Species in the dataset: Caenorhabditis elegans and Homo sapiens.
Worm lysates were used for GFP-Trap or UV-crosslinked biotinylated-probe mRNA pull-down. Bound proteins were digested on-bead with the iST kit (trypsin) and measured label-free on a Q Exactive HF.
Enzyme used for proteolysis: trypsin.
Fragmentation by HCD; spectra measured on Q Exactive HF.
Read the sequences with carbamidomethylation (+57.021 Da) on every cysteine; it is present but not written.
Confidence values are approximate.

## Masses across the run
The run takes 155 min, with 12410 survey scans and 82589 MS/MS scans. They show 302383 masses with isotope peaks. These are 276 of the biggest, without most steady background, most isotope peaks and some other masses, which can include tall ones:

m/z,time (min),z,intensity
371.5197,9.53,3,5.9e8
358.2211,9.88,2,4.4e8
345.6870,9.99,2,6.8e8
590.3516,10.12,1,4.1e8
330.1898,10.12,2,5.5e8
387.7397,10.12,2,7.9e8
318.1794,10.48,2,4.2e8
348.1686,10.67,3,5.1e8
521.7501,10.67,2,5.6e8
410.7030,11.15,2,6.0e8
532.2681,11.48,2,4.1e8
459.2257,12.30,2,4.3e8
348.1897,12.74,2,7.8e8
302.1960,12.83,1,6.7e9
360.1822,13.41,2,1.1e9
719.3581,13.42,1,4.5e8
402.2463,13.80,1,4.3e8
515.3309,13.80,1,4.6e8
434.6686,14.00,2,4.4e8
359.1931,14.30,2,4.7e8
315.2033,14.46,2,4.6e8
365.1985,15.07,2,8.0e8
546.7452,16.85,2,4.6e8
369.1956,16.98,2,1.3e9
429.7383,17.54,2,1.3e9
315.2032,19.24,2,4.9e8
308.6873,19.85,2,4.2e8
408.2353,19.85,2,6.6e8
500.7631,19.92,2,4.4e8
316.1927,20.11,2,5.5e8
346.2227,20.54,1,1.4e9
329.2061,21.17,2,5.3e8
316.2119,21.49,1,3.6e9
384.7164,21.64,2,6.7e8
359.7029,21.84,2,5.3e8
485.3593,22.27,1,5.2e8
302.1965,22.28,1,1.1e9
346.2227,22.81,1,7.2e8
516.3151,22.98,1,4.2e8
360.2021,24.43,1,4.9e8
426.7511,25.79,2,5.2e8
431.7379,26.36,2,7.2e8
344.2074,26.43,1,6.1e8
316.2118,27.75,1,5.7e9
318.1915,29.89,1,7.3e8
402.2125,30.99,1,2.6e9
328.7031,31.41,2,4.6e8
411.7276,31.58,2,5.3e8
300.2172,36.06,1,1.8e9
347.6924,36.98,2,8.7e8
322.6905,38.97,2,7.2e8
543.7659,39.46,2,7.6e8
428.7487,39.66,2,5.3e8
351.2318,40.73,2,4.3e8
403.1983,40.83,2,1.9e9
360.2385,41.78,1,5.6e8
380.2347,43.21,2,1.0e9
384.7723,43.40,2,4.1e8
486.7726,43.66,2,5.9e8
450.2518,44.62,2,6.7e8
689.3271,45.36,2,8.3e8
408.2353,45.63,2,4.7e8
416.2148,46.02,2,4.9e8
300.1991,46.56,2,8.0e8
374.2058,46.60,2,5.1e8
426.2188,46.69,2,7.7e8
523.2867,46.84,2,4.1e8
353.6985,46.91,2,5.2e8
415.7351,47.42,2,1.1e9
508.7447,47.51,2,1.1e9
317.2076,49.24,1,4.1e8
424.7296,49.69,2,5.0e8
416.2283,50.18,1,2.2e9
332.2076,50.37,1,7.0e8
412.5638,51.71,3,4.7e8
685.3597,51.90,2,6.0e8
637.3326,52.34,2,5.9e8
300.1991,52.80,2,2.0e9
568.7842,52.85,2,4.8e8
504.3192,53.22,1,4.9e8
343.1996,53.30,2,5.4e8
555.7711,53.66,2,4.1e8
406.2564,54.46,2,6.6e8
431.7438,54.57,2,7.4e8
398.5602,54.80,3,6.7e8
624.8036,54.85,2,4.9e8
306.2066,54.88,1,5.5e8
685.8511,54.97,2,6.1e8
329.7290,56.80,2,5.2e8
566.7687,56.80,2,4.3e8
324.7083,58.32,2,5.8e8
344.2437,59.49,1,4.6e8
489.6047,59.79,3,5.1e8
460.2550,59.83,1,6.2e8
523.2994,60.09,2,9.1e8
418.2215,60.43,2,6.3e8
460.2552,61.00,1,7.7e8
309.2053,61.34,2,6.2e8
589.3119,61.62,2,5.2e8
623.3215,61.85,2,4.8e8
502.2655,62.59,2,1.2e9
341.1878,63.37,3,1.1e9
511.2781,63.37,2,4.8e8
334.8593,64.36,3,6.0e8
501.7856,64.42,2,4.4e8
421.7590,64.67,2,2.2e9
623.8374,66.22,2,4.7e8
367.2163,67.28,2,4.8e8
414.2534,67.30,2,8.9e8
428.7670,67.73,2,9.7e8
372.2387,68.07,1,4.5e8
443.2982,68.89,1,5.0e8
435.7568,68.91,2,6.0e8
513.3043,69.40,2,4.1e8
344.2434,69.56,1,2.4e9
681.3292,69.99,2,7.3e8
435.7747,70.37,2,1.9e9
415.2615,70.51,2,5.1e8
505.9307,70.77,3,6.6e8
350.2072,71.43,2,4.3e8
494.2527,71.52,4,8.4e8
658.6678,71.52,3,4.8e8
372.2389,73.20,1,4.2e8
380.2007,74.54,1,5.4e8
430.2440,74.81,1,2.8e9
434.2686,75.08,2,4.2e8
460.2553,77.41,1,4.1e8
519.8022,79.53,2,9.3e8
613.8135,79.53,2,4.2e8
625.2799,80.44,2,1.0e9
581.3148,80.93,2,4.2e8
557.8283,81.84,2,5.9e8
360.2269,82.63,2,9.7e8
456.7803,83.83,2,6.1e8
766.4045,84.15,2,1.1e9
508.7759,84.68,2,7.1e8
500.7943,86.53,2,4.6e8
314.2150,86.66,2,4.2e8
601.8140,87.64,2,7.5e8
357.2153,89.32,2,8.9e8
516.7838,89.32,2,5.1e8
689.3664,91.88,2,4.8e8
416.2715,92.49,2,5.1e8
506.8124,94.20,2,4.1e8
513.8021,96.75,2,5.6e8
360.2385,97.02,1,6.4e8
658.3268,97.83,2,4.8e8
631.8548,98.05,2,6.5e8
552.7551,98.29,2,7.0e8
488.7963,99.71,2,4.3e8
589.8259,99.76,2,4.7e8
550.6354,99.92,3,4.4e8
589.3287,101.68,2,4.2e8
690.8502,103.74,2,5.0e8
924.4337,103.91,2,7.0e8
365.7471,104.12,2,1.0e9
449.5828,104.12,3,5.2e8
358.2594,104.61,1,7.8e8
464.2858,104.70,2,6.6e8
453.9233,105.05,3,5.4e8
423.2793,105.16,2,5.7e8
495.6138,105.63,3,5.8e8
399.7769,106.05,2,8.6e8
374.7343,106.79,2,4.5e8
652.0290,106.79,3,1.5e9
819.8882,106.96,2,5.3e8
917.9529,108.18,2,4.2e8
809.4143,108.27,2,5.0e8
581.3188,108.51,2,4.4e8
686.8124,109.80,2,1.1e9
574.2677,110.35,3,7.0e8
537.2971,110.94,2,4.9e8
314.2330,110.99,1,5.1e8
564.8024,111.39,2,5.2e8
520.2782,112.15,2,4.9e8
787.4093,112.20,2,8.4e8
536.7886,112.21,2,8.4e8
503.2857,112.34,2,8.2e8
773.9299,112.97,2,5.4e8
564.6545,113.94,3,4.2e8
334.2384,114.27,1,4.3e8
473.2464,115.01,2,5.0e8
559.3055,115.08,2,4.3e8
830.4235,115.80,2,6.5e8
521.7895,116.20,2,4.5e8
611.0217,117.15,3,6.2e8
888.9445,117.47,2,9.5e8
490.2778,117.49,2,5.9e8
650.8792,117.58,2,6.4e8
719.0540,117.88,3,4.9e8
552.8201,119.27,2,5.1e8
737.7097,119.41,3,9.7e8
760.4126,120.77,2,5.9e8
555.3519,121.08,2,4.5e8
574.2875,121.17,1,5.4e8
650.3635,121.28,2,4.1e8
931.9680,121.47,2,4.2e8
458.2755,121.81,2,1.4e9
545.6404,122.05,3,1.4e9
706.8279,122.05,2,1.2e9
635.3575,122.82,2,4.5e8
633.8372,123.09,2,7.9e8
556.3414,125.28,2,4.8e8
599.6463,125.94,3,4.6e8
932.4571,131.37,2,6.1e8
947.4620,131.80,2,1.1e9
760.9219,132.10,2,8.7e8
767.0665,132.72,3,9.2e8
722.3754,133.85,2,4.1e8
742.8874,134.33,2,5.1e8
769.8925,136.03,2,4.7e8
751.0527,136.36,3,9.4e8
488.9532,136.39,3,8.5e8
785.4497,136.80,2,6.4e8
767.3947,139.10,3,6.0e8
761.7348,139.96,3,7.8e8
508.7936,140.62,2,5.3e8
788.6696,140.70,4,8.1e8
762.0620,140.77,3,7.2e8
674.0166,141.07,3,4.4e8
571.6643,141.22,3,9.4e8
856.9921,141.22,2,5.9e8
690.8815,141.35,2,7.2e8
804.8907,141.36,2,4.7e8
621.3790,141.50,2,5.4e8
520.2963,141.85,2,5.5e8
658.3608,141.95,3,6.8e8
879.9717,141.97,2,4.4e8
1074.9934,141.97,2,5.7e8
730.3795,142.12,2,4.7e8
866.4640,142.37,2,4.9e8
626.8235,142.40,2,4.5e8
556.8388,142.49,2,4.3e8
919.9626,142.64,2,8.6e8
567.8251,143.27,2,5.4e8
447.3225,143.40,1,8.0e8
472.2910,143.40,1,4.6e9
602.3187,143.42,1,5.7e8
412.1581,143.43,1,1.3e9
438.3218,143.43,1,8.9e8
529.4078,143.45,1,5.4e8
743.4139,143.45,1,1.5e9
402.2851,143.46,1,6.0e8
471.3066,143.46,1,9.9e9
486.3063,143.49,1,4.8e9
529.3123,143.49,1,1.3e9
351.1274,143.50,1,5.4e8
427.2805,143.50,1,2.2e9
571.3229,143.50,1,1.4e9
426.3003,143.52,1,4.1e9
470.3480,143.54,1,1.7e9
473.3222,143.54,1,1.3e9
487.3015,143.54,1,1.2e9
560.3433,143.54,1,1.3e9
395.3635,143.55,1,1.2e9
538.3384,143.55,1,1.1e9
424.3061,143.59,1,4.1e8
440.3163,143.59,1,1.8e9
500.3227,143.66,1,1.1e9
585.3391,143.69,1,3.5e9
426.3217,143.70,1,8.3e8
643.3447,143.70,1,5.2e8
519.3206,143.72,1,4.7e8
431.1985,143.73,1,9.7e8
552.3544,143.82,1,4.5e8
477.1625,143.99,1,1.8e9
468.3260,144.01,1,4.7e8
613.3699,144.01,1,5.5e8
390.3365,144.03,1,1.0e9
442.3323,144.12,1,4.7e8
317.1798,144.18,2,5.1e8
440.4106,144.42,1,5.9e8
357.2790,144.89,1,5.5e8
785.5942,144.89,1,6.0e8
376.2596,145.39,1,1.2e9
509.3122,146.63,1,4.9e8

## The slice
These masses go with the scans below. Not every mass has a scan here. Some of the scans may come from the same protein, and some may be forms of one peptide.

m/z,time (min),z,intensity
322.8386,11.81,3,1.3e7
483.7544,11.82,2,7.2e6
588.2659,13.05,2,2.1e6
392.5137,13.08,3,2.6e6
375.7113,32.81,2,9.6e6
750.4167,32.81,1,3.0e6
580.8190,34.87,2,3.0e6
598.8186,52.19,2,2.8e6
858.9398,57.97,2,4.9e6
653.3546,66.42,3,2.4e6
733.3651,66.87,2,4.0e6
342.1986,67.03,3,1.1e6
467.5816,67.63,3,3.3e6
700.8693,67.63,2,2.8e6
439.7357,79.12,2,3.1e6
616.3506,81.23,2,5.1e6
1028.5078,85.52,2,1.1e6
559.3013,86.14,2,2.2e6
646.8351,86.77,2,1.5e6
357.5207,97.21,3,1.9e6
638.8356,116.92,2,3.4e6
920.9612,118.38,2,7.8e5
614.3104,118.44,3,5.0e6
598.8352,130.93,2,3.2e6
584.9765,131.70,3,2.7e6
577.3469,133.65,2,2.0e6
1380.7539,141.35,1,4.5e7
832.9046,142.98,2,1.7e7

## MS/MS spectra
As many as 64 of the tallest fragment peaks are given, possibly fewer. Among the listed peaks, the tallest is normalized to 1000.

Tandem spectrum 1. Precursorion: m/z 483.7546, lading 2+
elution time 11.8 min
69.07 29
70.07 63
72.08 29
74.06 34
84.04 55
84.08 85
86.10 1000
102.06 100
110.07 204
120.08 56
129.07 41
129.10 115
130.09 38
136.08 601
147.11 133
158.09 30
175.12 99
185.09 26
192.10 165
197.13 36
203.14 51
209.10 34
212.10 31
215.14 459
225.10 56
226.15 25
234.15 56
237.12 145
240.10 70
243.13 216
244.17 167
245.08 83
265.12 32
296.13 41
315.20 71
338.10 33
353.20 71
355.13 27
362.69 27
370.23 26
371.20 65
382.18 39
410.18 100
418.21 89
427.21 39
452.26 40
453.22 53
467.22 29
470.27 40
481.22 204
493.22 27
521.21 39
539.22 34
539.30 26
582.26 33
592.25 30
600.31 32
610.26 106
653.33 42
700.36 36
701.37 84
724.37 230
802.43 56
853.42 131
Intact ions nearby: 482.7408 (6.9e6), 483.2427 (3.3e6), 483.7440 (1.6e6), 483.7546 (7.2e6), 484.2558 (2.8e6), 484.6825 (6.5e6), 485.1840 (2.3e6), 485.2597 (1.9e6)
Likeliest peptide: IEANSHAPK - very high
Fragment ions: 70.07 is immonium P, 84.04 is immonium E-H2O, 84.08 is immonium K-NH3, 86.10 is immonium L/I, 102.06 is immonium E, 110.07 is immonium H, 129.10 is y1-H2O, 130.09 is y1-NH3, 147.11 is y1, 209.10 is HA internal, 215.14 is a2, 225.10 is SH internal, 226.15 is y2-H2O, 243.13 is b2, 244.17 is y2, 296.13 is SHA internal, 315.20 is y3, 362.69 is y7 2+, 410.18 is ANSH internal, 418.21 is y8-H2O 2+, 427.21 is y8 2+, 452.26 is y4, 539.30 is y5, 653.33 is y6, 724.37 is y7, 853.42 is y8

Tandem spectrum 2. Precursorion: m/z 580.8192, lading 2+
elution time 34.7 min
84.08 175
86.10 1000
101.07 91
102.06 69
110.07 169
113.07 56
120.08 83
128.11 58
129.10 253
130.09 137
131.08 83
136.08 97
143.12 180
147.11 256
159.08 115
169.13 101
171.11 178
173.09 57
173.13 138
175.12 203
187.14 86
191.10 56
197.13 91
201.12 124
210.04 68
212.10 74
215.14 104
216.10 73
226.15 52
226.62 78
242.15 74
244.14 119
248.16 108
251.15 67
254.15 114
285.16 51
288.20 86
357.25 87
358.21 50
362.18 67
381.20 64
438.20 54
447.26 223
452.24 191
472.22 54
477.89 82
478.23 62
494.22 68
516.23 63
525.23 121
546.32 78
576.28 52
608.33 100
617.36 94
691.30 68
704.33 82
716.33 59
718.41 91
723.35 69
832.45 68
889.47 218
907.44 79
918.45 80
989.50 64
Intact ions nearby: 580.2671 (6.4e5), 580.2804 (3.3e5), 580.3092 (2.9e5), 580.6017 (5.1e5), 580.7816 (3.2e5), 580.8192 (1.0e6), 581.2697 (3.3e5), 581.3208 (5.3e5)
Likeliest peptide: GTIGNTAVAQTK - very high
Fragment ions: 84.08 is immonium K-NH3, 86.10 is immonium L/I, 101.07 is immonium Q, 129.10 is y1-H2O, 130.09 is y1-NH3, 131.08 is a2, 147.11 is y1, 159.08 is b2, 242.15 is AVA internal, 248.16 is y2, 254.15 is b3-H2O, 285.16 is IGN internal, 358.21 is y3-H2O, 447.26 is y4, 546.32 is y5, 617.36 is y6, 718.41 is y7, 832.45 is y8, 889.47 is y9

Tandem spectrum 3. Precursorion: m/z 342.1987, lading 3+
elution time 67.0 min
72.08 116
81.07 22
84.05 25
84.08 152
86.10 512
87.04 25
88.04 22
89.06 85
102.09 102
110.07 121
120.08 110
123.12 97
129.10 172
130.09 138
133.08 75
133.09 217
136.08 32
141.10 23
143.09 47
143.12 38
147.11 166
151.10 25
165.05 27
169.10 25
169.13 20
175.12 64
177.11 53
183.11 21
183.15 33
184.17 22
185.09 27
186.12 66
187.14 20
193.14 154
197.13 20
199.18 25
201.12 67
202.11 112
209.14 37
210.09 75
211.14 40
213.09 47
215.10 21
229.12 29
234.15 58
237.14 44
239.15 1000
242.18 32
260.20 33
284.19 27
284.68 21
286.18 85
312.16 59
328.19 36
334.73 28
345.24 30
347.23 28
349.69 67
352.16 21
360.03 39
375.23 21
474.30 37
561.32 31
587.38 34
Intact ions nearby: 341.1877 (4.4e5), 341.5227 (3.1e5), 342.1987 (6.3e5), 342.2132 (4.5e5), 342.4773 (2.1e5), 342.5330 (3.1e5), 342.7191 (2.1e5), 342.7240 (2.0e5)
Likeliest peptide: LSYGRTLSK - low
Fragment ions: 84.08 is immonium K-NH3, 86.10 is immonium L/I, 129.10 is y1-H2O, 130.09 is y1-NH3, 136.08 is immonium Y, 147.11 is y1, 183.11 is b2-H2O, 201.12 is b2, 234.15 is y2, 347.23 is y3

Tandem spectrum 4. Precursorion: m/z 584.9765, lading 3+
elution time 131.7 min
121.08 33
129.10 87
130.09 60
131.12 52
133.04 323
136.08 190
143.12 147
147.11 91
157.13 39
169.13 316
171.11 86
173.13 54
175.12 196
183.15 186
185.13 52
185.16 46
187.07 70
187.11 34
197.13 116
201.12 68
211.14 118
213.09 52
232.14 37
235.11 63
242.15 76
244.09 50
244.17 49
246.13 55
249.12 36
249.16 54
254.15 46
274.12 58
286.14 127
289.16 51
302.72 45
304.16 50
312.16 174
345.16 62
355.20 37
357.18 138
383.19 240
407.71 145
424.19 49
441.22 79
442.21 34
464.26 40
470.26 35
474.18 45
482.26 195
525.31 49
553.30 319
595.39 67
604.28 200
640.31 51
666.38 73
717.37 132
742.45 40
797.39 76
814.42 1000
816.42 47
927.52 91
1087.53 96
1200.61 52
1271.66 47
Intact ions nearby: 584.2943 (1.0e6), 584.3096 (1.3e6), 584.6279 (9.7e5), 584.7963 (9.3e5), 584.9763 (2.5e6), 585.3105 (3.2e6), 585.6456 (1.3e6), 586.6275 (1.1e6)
Likeliest peptide: PVDAVALCIPLYHER - very high
Fragment ions: 133.04 is immonium C(cam), 136.08 is immonium Y, 143.12 is AV-CO internal, 157.13 is AL-CO internal, 169.13 is a2, 171.11 is AV internal, 175.12 is y1, 183.15 is IP-CO internal, 185.13 is AL internal, 187.07 is DA internal, 197.13 is b2, 211.14 is IP internal, 242.15 is AVA internal, 246.13 is LC-CO internal, 274.12 is LC internal, 286.14 is VDA internal, 304.16 is y2, 312.16 is b3, 345.16 is ALC internal, 355.20 is a4, 357.18 is DAVA internal, 383.19 is b4, 407.71 is y6 2+, 424.19 is y3-NH3, 441.22 is y3, 464.26 is y7 2+, 482.26 is b5, 525.31 is a6, 553.30 is b6, 604.28 is y4, 640.31 is PLYHE internal, 666.38 is b7, 717.37 is y5, 797.39 is y6-NH3, 814.42 is y6, 927.52 is y7, 1087.53 is y8, 1200.61 is y9, 1271.66 is y10

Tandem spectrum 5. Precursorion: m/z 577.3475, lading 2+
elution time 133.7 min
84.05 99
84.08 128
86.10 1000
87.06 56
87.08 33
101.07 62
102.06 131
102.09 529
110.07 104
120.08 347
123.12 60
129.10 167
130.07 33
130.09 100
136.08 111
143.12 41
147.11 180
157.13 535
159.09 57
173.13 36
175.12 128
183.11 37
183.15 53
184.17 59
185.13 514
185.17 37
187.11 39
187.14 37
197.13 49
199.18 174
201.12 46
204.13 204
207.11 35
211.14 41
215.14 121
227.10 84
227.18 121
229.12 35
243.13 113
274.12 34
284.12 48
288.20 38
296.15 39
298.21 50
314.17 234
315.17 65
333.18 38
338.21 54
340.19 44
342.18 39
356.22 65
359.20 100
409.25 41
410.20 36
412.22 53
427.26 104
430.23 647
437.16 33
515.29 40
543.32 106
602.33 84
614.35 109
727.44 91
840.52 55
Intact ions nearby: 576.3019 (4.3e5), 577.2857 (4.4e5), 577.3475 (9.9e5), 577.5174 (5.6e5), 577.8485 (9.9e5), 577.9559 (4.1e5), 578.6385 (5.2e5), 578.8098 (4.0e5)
Likeliest peptide: ALELLALPEGK - very high
Fragment ions: 84.05 is immonium E-H2O, 84.08 is immonium K-NH3, 86.10 is immonium L/I, 102.06 is immonium E, 129.10 is y1-H2O, 130.09 is y1-NH3, 147.11 is y1, 157.13 is a2, 183.15 is LP-CO internal, 185.13 is b2, 187.11 is y2-NH3, 199.18 is LL-CO internal, 204.13 is y2, 211.14 is LP internal, 215.14 is LE-CO internal, 227.10 is PE internal, 227.18 is LL internal, 243.13 is LE internal, 284.12 is PEG internal, 298.21 is LLA internal, 314.17 is b3, 315.17 is y3-H2O, 333.18 is y3, 338.21 is LEL-H2O internal, 340.19 is LPE internal, 356.22 is LEL internal, 409.25 is b4-H2O, 412.22 is y4-H2O, 427.26 is b4, 430.23 is y4, 543.32 is y5, 614.35 is y6, 727.44 is y7, 840.52 is y8

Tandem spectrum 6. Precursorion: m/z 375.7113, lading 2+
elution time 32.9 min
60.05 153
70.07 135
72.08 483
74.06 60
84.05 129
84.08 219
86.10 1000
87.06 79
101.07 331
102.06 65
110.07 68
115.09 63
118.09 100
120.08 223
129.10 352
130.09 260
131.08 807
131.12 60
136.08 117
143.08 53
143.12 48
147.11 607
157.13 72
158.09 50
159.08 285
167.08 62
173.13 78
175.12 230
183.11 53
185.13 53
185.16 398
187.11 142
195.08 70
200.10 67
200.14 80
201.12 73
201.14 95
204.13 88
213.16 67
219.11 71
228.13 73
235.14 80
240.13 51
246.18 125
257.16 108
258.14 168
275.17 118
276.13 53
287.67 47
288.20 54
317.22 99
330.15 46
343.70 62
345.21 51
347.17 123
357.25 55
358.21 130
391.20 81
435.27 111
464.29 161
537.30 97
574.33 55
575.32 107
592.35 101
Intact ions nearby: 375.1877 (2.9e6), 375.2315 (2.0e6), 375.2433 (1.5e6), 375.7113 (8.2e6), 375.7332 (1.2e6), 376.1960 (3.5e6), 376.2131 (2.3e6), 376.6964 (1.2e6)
Likeliest peptide: SAQFAVK - very high
Fragment ions: 60.05 is a1, 72.08 is immonium V, 84.05 is immonium Q-NH3, 84.08 is immonium K-NH3, 101.07 is immonium Q, 120.08 is immonium F, 129.10 is y1-H2O, 130.09 is y1-NH3, 131.08 is a2, 147.11 is y1, 159.08 is b2, 246.18 is y2, 317.22 is y3, 347.17 is AQF internal, 464.29 is y4, 575.32 is y5-NH3, 592.35 is y5

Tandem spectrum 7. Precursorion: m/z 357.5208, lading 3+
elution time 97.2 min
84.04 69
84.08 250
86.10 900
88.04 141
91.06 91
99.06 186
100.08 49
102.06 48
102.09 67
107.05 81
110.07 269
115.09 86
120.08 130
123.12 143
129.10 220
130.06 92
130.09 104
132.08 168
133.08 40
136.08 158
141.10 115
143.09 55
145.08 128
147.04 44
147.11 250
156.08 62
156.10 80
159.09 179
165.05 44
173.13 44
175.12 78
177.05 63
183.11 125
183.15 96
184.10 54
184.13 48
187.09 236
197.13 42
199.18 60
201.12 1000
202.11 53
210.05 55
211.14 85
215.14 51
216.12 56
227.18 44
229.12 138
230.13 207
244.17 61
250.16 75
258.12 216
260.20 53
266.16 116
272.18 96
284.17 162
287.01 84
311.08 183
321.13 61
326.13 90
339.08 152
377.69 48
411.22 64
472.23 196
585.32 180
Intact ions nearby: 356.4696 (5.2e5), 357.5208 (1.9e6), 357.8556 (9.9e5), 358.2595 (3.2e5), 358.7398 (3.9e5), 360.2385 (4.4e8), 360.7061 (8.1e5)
Likeliest peptide: DLAWIGMHK - very high
Fragment ions: 84.08 is immonium K-NH3, 86.10 is immonium L/I, 88.04 is a1, 110.07 is immonium H, 129.10 is y1-H2O, 130.09 is y1-NH3, 147.11 is y1, 159.09 is immonium W, 201.12 is a2, 229.12 is b2, 230.13 is AW-CO internal, 258.12 is AW internal, 266.16 is y2-H2O, 284.17 is y2, 326.13 is GMH internal, 377.69 is y6-NH3 2+, 472.23 is y4, 585.32 is y5

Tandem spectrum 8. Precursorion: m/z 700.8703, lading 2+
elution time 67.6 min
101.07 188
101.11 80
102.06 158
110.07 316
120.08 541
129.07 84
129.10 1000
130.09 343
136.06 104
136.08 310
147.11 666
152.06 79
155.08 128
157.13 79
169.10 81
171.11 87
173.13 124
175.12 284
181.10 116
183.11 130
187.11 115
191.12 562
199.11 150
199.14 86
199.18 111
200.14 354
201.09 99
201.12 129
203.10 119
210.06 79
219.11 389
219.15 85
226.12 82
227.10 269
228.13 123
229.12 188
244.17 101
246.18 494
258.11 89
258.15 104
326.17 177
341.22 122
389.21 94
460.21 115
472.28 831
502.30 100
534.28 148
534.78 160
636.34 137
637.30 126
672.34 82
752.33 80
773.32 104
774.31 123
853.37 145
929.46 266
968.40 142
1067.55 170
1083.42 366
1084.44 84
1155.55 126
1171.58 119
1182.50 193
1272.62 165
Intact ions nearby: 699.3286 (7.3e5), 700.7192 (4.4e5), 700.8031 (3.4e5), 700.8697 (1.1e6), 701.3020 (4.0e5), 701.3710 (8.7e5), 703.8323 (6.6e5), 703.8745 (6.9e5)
Likeliest peptide: KTDDLNLEPEVK - very high
Fragment ions: 101.11 is a1, 102.06 is immonium E, 129.10 is y1-H2O, 130.09 is y1-NH3, 147.11 is y1, 246.18 is y2, 326.17 is PEV internal, 341.22 is LNL internal, 460.21 is b4, 472.28 is y4, 929.46 is b8, 1155.55 is b10, 1171.58 is y10, 1272.62 is y11

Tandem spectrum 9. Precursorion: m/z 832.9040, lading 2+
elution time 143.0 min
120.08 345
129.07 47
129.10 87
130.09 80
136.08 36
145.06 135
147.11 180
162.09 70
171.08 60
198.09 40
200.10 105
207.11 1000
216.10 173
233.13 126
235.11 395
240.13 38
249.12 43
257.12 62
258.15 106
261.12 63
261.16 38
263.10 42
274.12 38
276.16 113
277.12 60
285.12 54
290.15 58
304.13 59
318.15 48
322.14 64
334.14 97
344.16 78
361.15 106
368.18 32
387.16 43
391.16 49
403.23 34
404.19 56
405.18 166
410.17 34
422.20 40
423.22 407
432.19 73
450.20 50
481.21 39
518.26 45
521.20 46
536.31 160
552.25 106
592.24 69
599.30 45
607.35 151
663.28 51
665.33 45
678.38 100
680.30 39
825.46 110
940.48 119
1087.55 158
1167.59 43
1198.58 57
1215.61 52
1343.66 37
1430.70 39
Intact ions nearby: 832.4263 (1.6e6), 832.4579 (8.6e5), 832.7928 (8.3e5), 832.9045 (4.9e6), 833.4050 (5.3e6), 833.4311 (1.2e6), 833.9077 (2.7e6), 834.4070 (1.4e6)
Likeliest peptide: no confident match

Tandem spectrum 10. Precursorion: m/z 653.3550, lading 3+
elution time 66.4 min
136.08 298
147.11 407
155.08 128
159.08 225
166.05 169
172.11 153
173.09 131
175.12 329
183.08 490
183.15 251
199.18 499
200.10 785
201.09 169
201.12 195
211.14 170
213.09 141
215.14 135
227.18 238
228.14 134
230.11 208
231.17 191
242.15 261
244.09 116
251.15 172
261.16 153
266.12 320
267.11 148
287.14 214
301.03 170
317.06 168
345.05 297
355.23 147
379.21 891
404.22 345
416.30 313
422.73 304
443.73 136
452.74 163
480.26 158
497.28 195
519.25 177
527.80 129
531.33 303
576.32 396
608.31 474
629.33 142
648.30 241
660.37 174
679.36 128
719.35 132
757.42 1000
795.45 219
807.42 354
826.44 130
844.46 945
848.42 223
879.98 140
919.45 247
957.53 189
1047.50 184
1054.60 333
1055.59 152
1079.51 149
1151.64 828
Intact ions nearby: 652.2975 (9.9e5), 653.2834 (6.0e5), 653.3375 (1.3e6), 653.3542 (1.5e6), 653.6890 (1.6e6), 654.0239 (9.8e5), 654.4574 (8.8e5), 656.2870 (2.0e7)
Likeliest peptide: AQTQLHQPPISPEDRLK - very high
Fragment ions: 147.11 is y1, 172.11 is a2, 183.08 is b2-NH3, 183.15 is PI-CO internal, 200.10 is b2, 201.12 is IS internal, 211.14 is PI internal, 230.11 is QT internal, 242.15 is QL internal, 251.15 is LH internal, 266.12 is HQ internal, 379.21 is y6 2+, 404.22 is b7 2+, 416.30 is y3, 422.73 is y7 2+, 443.73 is b8-H2O 2+, 452.74 is b8 2+, 480.26 is TQLH internal, 527.80 is y9 2+, 531.33 is y4, 576.32 is y10 2+, 660.37 is y5, 679.36 is b6, 757.42 is y6, 807.42 is b7, 826.44 is y7-H2O, 844.46 is y7, 879.98 is y15 2+, 957.53 is y8, 1054.60 is y9, 1151.64 is y10

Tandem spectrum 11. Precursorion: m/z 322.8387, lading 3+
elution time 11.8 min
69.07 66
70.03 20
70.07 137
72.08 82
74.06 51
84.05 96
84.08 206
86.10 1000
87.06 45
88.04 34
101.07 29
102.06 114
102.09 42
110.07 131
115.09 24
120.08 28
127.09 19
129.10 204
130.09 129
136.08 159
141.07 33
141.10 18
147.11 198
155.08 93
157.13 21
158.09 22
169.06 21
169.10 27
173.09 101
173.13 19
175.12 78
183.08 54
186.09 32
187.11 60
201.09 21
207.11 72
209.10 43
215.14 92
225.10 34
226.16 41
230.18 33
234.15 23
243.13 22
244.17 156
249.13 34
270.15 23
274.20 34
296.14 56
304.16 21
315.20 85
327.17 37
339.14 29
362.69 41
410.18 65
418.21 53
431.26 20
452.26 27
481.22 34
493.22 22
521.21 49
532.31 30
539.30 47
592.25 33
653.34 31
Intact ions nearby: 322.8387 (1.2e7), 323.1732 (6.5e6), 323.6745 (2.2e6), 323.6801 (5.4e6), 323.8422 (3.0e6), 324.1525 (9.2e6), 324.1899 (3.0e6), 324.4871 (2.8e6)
Same neutral mass as scan 1, at another charge and at about the same time. Recurring here: scan 1's b2, y1, y2, y3, y4, y5, y6 and y7 2+.
Likeliest peptide: IEANSHAPK - very high
Fragment ions: 70.07 is immonium P, 74.06 is y1 2+, 84.05 is immonium E-H2O, 84.08 is immonium K-NH3, 86.10 is immonium L/I, 87.06 is immonium N, 102.06 is immonium E, 110.07 is immonium H, 129.10 is y1-H2O, 130.09 is y1-NH3, 141.10 is AP-CO internal, 147.11 is y1, 158.09 is AN-CO internal, 169.10 is AP internal, 173.09 is EA-CO internal, 183.08 is EA-H2O internal, 186.09 is AN internal, 201.09 is EA internal, 209.10 is HA internal, 215.14 is a2, 225.10 is SH internal, 226.16 is y2-H2O, 243.13 is b2, 244.17 is y2, 270.15 is y5 2+, 296.14 is SHA internal, 315.20 is y3, 327.17 is y6 2+, 339.14 is NSH internal, 362.69 is y7 2+, 410.18 is ANSH internal, 418.21 is y8-H2O 2+, 452.26 is y4, 539.30 is y5, 653.34 is y6

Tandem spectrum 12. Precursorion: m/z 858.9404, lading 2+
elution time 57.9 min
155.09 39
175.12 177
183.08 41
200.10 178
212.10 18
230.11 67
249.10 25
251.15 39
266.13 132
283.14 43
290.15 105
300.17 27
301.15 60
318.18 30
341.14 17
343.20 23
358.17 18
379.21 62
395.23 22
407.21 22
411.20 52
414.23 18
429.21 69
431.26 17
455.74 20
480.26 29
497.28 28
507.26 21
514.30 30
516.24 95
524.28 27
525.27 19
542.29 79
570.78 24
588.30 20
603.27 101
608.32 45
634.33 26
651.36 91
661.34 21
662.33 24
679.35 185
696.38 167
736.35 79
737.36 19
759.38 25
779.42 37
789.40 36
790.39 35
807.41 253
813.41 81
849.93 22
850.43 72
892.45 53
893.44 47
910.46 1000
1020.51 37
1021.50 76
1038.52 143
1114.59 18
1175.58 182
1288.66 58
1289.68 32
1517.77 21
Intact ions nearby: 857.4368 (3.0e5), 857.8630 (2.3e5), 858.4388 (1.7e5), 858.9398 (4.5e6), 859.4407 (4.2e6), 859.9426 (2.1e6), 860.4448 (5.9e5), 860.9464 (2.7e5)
Compared with scan 10, this peptide measures about 241.18 Da lighter. The peaks in common include scan 10's b2, b6 and b7. Moved by the same mass: scan 10's y3 to 175.12 (y1 here), y4 to 290.15 (y2 here), y6 to 516.24 (y4 here), y7 to 603.27 (y5 here), y9 to 813.41 (y7 here).
Likeliest peptide: AQTQLHQPPISPEDR - very high
Fragment ions: 175.12 is y1, 183.08 is b2-NH3, 200.10 is b2, 212.10 is QT-H2O internal, 230.11 is QT internal, 251.15 is LH internal, 266.13 is HQ internal, 283.14 is b3-H2O, 290.15 is y2, 301.15 is b3, 343.20 is TQL internal, 358.17 is QTQ internal, 379.21 is QLH internal, 395.23 is PPIS internal, 407.21 is y7 2+, 411.20 is b4-H2O, 429.21 is b4, 455.74 is y8 2+, 480.26 is TQLH internal, 507.26 is QLHQ internal, 514.30 is a5, 516.24 is y4, 524.28 is b5-H2O, 525.27 is b5-NH3, 542.29 is b5, 588.30 is y10 2+, 603.27 is y5, 651.36 is a6, 661.34 is b6-H2O, 662.33 is b6-NH3, 679.35 is b6, 759.38 is y13 2+, 779.42 is a7, 789.40 is b7-H2O, 790.39 is b7-NH3, 807.41 is b7, 813.41 is y7, 849.93 is parent-H2O 2+, 850.43 is parent-NH3 2+, 892.45 is y8-H2O, 893.44 is y8-NH3, 910.46 is y8, 1020.51 is y9-H2O, 1021.50 is y9-NH3, 1038.52 is y9, 1175.58 is y10, 1288.66 is y11, 1517.77 is y13

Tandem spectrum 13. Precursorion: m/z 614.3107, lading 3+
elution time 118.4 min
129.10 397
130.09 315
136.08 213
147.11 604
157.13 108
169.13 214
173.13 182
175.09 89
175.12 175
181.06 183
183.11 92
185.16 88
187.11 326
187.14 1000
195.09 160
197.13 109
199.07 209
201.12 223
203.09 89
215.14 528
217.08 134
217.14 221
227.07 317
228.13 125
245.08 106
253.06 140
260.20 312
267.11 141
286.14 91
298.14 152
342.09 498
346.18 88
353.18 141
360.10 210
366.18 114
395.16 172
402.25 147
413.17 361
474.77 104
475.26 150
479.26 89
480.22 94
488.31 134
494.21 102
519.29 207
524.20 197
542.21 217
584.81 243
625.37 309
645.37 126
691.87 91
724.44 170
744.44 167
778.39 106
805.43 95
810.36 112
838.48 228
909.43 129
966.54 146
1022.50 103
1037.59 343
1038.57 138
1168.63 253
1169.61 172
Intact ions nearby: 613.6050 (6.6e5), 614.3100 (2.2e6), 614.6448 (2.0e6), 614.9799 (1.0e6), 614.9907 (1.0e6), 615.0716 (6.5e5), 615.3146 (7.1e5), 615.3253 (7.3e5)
Likeliest peptide: EDDVTIMAQNVHEVIK - very high
Fragment ions: 129.10 is y1-H2O, 130.09 is y1-NH3, 147.11 is y1, 217.08 is a2, 227.07 is b2-H2O, 245.08 is b2, 260.20 is y2, 342.09 is b3-H2O, 346.18 is TIM internal, 360.10 is b3, 366.18 is VHE internal, 474.77 is y8-H2O 2+, 475.26 is y8-NH3 2+, 479.26 is HEVI internal, 480.22 is NVHE internal, 488.31 is y4, 519.29 is y9 2+, 542.21 is b5-H2O, 584.81 is y10 2+, 625.37 is y5, 691.87 is y12 2+, 724.44 is y6, 838.48 is y7, 966.54 is y8, 1037.59 is y9, 1168.63 is y10

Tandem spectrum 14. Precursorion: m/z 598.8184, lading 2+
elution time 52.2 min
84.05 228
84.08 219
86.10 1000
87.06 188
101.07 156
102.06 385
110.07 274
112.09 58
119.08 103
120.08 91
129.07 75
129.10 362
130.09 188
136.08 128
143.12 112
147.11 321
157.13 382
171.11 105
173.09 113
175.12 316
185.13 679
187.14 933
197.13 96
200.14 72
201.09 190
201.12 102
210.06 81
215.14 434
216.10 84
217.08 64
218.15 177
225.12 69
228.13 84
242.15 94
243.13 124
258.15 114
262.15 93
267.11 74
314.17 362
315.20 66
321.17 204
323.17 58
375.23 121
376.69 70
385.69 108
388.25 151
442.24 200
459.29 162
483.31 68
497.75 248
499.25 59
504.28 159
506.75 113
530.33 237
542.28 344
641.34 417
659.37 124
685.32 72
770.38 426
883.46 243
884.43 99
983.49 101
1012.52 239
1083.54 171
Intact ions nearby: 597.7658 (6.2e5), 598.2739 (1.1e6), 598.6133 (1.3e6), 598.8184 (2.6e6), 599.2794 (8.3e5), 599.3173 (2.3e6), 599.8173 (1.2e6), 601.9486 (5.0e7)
Likeliest peptide: IAEIEHEISR - very high
Fragment ions: 84.05 is immonium E-H2O, 86.10 is immonium L/I, 102.06 is immonium E, 110.07 is immonium H, 112.09 is immonium R-NH3, 157.13 is a2, 173.09 is AE-CO internal, 175.12 is y1, 185.13 is b2, 201.09 is AE internal, 201.12 is IS internal, 215.14 is EI-CO internal, 225.12 is EI-H2O internal, 243.13 is EI internal, 262.15 is y2, 267.11 is EH internal, 314.17 is b3, 321.17 is y5 2+, 375.23 is y3, 376.69 is y6-H2O 2+, 385.69 is y6 2+, 442.24 is y7 2+, 497.75 is y8-H2O 2+, 504.28 is y4, 506.75 is y8 2+, 542.28 is y9 2+, 641.34 is y5, 770.38 is y6, 883.46 is y7, 1012.52 is y8, 1083.54 is y9

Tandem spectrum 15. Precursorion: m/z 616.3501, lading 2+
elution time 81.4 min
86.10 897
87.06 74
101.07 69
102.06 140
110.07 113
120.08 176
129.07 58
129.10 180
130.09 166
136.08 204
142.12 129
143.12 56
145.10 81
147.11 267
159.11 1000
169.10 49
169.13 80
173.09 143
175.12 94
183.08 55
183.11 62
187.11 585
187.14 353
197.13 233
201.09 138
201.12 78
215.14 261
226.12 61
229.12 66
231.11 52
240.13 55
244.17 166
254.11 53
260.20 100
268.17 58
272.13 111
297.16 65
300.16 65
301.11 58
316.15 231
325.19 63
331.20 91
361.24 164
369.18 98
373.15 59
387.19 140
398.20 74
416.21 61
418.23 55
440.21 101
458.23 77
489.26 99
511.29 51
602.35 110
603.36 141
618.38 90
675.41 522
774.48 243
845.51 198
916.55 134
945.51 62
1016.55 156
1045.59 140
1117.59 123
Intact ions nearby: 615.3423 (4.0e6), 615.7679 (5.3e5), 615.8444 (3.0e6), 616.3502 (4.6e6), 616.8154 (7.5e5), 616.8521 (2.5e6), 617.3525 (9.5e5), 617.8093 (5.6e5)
Likeliest peptide: SVEAAVGGTVTIK - very high
Fragment ions: 86.10 is immonium L/I, 102.06 is immonium E, 129.10 is y1-H2O, 130.09 is y1-NH3, 147.11 is y1, 159.11 is a2, 169.10 is b2-H2O, 173.09 is EA-CO internal, 183.08 is EA-H2O internal, 183.11 is TV-H2O internal, 187.11 is b2, 187.14 is TI-CO internal, 197.13 is TI-H2O internal, 201.09 is EA internal, 201.12 is TV internal, 215.14 is TI internal, 229.12 is VE internal, 254.11 is EAA-H2O internal, 260.20 is y2, 272.13 is EAA internal, 300.16 is VEA internal, 316.15 is b3, 361.24 is y3, 369.18 is b4-H2O, 387.19 is b4, 440.21 is b5-H2O, 458.23 is b5, 618.38 is y6, 675.41 is y7, 774.48 is y8, 845.51 is y9, 916.55 is y10, 1045.59 is y11

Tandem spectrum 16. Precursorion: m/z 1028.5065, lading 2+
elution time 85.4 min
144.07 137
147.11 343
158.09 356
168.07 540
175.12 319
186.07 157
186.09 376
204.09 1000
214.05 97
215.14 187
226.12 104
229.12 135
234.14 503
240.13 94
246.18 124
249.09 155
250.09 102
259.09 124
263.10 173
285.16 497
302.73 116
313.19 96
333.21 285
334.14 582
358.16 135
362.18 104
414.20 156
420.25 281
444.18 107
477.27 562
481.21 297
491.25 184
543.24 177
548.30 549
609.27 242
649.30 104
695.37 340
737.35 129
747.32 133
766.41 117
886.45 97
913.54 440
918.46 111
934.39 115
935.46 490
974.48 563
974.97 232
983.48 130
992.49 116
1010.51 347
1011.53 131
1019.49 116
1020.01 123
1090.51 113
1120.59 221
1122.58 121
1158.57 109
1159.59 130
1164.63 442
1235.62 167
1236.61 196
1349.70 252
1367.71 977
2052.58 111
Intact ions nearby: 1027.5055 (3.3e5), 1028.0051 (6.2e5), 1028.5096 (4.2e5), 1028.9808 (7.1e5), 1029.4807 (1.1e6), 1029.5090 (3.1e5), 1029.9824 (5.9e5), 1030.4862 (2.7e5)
Likeliest peptide: NAVEEYLDGKPTSSDTISK as its M+2 isotope - very high
Fragment ions: 147.11 is y1, 158.09 is a2, 186.09 is b2, 234.14 is y2, 285.16 is b3, 358.16 is VEE internal, 414.20 is b4, 543.24 is b5, 737.35 is y7, 935.46 is y9, 1120.59 is y11, 1235.62 is y12

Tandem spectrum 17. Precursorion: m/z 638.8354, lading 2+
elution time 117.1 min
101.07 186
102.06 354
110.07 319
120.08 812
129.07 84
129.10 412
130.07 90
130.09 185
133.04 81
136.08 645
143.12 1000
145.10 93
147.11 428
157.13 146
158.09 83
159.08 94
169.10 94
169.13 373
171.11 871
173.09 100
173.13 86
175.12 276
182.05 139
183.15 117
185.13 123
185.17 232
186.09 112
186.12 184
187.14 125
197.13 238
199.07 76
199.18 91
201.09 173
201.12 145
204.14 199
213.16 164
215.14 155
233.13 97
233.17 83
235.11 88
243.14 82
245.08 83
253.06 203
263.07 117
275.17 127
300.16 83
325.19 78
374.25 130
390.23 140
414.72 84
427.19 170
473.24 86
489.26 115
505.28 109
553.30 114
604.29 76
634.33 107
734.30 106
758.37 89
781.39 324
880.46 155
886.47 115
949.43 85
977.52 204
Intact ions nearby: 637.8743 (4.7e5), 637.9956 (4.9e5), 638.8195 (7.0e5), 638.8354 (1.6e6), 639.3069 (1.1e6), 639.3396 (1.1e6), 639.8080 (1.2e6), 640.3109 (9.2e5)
Likeliest peptide: VAEPVFEMVGAK - very high
Fragment ions: 102.06 is immonium E, 120.08 is immonium F, 129.10 is y1-H2O, 130.09 is y1-NH3, 143.12 is a2, 147.11 is y1, 171.11 is b2, 201.12 is y2-NH3, 275.17 is y3, 300.16 is b3, 374.25 is y4, 473.24 is EPVF internal, 489.26 is y9 2+, 505.28 is y5, 634.33 is y6, 781.39 is y7, 880.46 is y8, 977.52 is y9

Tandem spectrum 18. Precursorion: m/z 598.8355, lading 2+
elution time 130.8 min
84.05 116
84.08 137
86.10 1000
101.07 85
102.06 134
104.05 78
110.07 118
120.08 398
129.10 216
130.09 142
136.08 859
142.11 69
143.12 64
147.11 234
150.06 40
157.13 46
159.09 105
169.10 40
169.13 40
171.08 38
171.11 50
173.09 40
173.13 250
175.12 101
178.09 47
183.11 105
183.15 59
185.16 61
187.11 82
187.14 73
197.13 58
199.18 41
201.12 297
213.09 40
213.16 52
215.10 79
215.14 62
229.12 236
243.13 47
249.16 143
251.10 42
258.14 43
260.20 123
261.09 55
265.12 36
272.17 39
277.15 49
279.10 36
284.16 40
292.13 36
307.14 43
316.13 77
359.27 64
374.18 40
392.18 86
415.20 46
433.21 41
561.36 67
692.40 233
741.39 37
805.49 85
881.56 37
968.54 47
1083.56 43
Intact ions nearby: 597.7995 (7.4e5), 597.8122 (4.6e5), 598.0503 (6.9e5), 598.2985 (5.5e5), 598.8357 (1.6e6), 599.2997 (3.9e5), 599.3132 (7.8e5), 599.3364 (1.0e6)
Likeliest peptide: LDYIMTTVLK - very high
Fragment ions: 84.08 is immonium K-NH3, 86.10 is immonium L/I, 104.05 is immonium M, 129.10 is y1-H2O, 130.09 is y1-NH3, 136.08 is immonium Y, 147.11 is y1, 185.16 is VL-CO internal, 201.12 is a2, 213.16 is VL internal, 229.12 is b2, 249.16 is YI-CO internal, 251.10 is DY-CO internal, 260.20 is y2, 277.15 is YI internal, 279.10 is DY internal, 359.27 is y3, 374.18 is b3-H2O, 392.18 is b3, 433.21 is MTTV internal, 561.36 is y5, 692.40 is y6, 805.49 is y7, 968.54 is y8, 1083.56 is y9

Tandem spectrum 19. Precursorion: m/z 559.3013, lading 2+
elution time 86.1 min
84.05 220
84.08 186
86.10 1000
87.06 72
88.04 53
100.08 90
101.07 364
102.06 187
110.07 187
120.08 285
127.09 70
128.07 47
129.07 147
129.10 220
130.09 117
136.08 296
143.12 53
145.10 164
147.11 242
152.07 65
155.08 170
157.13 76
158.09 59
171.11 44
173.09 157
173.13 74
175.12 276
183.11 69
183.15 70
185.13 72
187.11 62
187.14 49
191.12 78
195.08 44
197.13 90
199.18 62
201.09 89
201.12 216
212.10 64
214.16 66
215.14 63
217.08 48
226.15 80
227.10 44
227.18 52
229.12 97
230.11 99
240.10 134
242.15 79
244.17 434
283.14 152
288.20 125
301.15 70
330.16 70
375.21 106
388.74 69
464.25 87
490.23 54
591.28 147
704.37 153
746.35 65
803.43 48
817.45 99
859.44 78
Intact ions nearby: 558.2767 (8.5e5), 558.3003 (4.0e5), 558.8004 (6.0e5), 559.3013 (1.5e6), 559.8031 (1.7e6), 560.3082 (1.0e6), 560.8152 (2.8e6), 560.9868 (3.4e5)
Likeliest peptide: ATQLLTDMPK - very high
Fragment ions: 84.05 is immonium Q-NH3, 84.08 is immonium K-NH3, 86.10 is immonium L/I, 88.04 is immonium D, 101.07 is immonium Q, 129.10 is y1-H2O, 130.09 is y1-NH3, 145.10 is a2, 147.11 is y1, 155.08 is b2-H2O, 173.09 is b2, 226.15 is y2-H2O, 244.17 is y2, 283.14 is b3-H2O, 301.15 is b3, 330.16 is LTD internal, 375.21 is y3, 464.25 is y8-H2O 2+, 490.23 is y4, 591.28 is y5, 704.37 is y6, 817.45 is y7

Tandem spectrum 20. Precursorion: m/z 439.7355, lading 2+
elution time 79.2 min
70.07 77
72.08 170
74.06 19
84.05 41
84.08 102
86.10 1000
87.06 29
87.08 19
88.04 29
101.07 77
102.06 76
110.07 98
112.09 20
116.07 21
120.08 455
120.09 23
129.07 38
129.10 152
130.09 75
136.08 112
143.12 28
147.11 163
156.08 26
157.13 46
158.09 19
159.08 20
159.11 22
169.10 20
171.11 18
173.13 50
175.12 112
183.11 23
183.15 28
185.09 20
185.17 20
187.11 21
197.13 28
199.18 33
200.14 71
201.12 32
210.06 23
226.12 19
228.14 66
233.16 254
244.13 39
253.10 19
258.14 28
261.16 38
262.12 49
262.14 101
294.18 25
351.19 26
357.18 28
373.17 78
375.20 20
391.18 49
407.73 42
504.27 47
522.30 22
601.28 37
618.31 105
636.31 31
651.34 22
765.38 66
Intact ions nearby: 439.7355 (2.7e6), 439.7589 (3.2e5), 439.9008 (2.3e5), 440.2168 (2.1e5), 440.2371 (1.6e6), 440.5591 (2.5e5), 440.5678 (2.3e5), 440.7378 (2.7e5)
Likeliest peptide: LFNLEDK - high
Fragment ions: 84.05 is immonium E-H2O, 84.08 is immonium K-NH3, 86.10 is immonium L/I, 87.06 is immonium N, 88.04 is immonium D, 102.06 is immonium E, 120.08 is immonium F, 129.10 is y1-H2O, 130.09 is y1-NH3, 147.11 is y1, 200.14 is NL-CO internal, 228.14 is NL internal, 233.16 is a2, 244.13 is y2-H2O, 261.16 is b2, 262.12 is FN internal, 262.14 is y2, 357.18 is NLE internal, 373.17 is y3-H2O, 375.20 is b3, 391.18 is y3, 504.27 is y4, 601.28 is y5-NH3, 618.31 is y5, 765.38 is y6

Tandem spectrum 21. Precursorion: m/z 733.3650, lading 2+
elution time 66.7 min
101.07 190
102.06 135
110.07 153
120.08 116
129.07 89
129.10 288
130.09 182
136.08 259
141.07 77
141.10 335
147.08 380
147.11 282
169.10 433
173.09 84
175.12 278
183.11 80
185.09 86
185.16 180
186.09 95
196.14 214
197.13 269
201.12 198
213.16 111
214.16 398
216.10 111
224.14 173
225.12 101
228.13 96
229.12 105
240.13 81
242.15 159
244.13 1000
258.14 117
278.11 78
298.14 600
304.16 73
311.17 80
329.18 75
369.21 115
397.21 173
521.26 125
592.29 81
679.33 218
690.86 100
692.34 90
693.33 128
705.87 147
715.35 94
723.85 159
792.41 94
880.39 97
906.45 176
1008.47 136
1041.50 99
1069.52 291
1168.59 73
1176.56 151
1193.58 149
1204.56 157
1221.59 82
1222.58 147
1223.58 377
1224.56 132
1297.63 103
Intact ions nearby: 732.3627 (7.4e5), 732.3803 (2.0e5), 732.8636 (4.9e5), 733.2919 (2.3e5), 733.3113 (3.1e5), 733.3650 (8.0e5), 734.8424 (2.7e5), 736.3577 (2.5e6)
Likeliest peptide: PAEVYNISASSAEK - very high
Fragment ions: 102.06 is immonium E, 129.10 is y1-H2O, 130.09 is y1-NH3, 136.08 is immonium Y, 141.10 is a2, 147.11 is y1, 169.10 is b2, 258.14 is y2-H2O, 298.14 is b3, 329.18 is y3-H2O, 369.21 is a4, 397.21 is b4, 521.26 is y5, 592.29 is y6, 792.41 is y8, 906.45 is y9, 1069.52 is y10, 1168.59 is y11, 1297.63 is y12

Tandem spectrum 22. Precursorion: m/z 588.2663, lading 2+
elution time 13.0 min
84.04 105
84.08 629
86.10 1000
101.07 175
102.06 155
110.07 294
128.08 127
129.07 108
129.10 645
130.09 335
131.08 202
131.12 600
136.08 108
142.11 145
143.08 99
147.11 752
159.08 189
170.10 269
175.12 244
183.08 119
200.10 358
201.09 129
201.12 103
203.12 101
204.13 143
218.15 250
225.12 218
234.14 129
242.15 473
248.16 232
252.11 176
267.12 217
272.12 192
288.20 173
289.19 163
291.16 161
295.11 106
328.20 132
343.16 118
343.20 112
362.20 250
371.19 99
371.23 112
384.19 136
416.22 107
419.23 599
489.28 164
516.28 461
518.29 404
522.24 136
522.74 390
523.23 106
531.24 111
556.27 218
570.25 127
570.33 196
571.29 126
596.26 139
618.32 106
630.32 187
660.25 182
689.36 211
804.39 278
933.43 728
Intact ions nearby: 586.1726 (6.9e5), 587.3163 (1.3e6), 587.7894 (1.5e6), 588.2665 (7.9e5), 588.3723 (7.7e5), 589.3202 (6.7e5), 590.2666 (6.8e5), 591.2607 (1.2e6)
Likeliest peptide: M[+15.9949]FNHNPGNTK - very high
Fragment ions: 84.08 is immonium K-NH3, 110.07 is immonium H, 129.10 is y1-H2O, 130.09 is y1-NH3, 147.11 is y1, 248.16 is y2, 267.12 is a2, 295.11 is b2, 362.20 is y3, 384.19 is y7 2+, 419.23 is y4, 516.28 is y5, 556.27 is parent-CH4SO 2+, 596.26 is b5-CH4SO, 630.32 is y6, 660.25 is b5

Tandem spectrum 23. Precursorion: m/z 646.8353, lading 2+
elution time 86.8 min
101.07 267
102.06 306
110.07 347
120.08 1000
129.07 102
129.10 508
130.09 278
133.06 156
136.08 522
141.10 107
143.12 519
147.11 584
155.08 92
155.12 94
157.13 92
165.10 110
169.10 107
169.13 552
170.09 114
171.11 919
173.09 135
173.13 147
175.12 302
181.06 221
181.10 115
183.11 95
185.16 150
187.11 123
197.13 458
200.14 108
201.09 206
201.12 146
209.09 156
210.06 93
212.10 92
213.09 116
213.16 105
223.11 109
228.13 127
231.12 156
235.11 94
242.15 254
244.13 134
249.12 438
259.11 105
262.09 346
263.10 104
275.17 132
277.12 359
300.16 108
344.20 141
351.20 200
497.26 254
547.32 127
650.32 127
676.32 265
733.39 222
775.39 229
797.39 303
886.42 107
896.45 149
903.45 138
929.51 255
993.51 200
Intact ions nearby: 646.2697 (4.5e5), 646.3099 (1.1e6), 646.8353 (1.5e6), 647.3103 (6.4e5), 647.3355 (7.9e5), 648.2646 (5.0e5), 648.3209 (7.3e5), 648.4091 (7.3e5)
Relative to scan 17, this peptide measures about 16.00 Da heavier. Shared peaks include scan 17's b2, b3, y1 and y3. Moved by the same mass, divided by the ion's charge: that scan's y6 to 650.32, y7 to 797.39, y8 to 896.45, y9 to 993.51, y9 2+ to 497.26.
Likeliest peptide: VAEPVFEM[+15.9949]VGAK - very high
Fragment ions: 102.06 is immonium E, 120.08 is immonium F, 129.10 is y1-H2O, 130.09 is y1-NH3, 143.12 is a2, 147.11 is y1, 171.11 is b2, 200.14 is y2-H2O, 201.12 is y2-NH3, 228.13 is VGA internal, 275.17 is y3, 300.16 is b3, 344.20 is PVF internal, 497.26 is y9 2+, 650.32 is y6, 733.39 is y7-CH4SO, 797.39 is y7, 896.45 is y8, 929.51 is y9-CH4SO, 993.51 is y9

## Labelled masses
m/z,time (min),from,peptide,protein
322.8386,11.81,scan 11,IEANSHAPK,eif-3.B
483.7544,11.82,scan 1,IEANSHAPK,eif-3.B
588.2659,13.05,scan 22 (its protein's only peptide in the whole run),M[+15.9949]FNHNPGNTK,C17F4.7 (rests on one peptide)
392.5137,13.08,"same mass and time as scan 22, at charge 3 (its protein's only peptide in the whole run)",M[+15.9949]FNHNPGNTK,C17F4.7 (rests on one peptide)
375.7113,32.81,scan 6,SAQFAVK,eif-3.B
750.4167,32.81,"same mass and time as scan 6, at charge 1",SAQFAVK,eif-3.B
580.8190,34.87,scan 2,GTIGNTAVAQTK,Copper transport protein (D6RYD3)
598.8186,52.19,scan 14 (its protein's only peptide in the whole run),IAEIEHEISR,C02F5.3 (rests on one peptide)
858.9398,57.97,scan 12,AQTQLHQPPISPEDR,Copper transport protein (D6RYD3)
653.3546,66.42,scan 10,AQTQLHQPPISPEDRLK,Copper transport protein (D6RYD3)
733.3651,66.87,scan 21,PAEVYNISASSAEK,rml-5
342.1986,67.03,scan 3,LSYGRTLSK (uncertain),-
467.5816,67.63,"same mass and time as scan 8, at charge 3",KTDDLNLEPEVK,thoc-5
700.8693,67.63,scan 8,KTDDLNLEPEVK,thoc-5
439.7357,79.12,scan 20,LFNLEDK,thoc-5
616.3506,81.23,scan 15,SVEAAVGGTVTIK,-
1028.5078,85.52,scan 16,NAVEEYLDGKPTSSDTISK as its M+2 isotope,thoc-5
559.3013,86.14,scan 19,ATQLLTDMPK,thoc-5
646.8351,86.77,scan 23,VAEPVFEM[+15.9949]VGAK,thoc-5
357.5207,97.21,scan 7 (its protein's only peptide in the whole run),DLAWIGMHK,clec-50 (rests on one peptide)
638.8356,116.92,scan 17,VAEPVFEMVGAK,thoc-5
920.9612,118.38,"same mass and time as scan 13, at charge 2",EDDVTIMAQNVHEVIK,bet-1
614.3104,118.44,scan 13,EDDVTIMAQNVHEVIK,bet-1
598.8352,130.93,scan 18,LDYIMTTVLK,bet-1
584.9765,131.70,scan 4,PVDAVALCIPLYHER,bet-1
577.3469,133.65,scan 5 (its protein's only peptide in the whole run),ALELLALPEGK,C27F2.4 (rests on one peptide)
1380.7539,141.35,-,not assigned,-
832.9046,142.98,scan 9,not assigned,-

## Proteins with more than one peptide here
- Scans 1, 6 and 11: 2 peptides of Eukaryotic translation initiation factor 3 subunit B (eif-3.B, Q9XWI6). These scans cover residues 104-110 and 496-504 of its 725 residues.
- Scans 2, 10 and 12: 3 peptides of Copper transport protein (CELE_Y58A7A.1, D6RYD3). These scans cover residues 12-23 and 83-99 of its 163 residues.
- Scans 4, 13 and 18: 3 peptides of Bromodomain-containing protein bet-1 (bet-1, Q95Y80). These scans cover residues 44-53, 67-81 and 124-139 of its 853 residues.
- Scans 8, 16, 17, 19, 20 and 23: 5 peptides of THO complex subunit 5 (thoc-5, C2BR94). These scans cover residues 28-37, 44-50, 73-91, 234-245 and 475-486 of its 599 residues.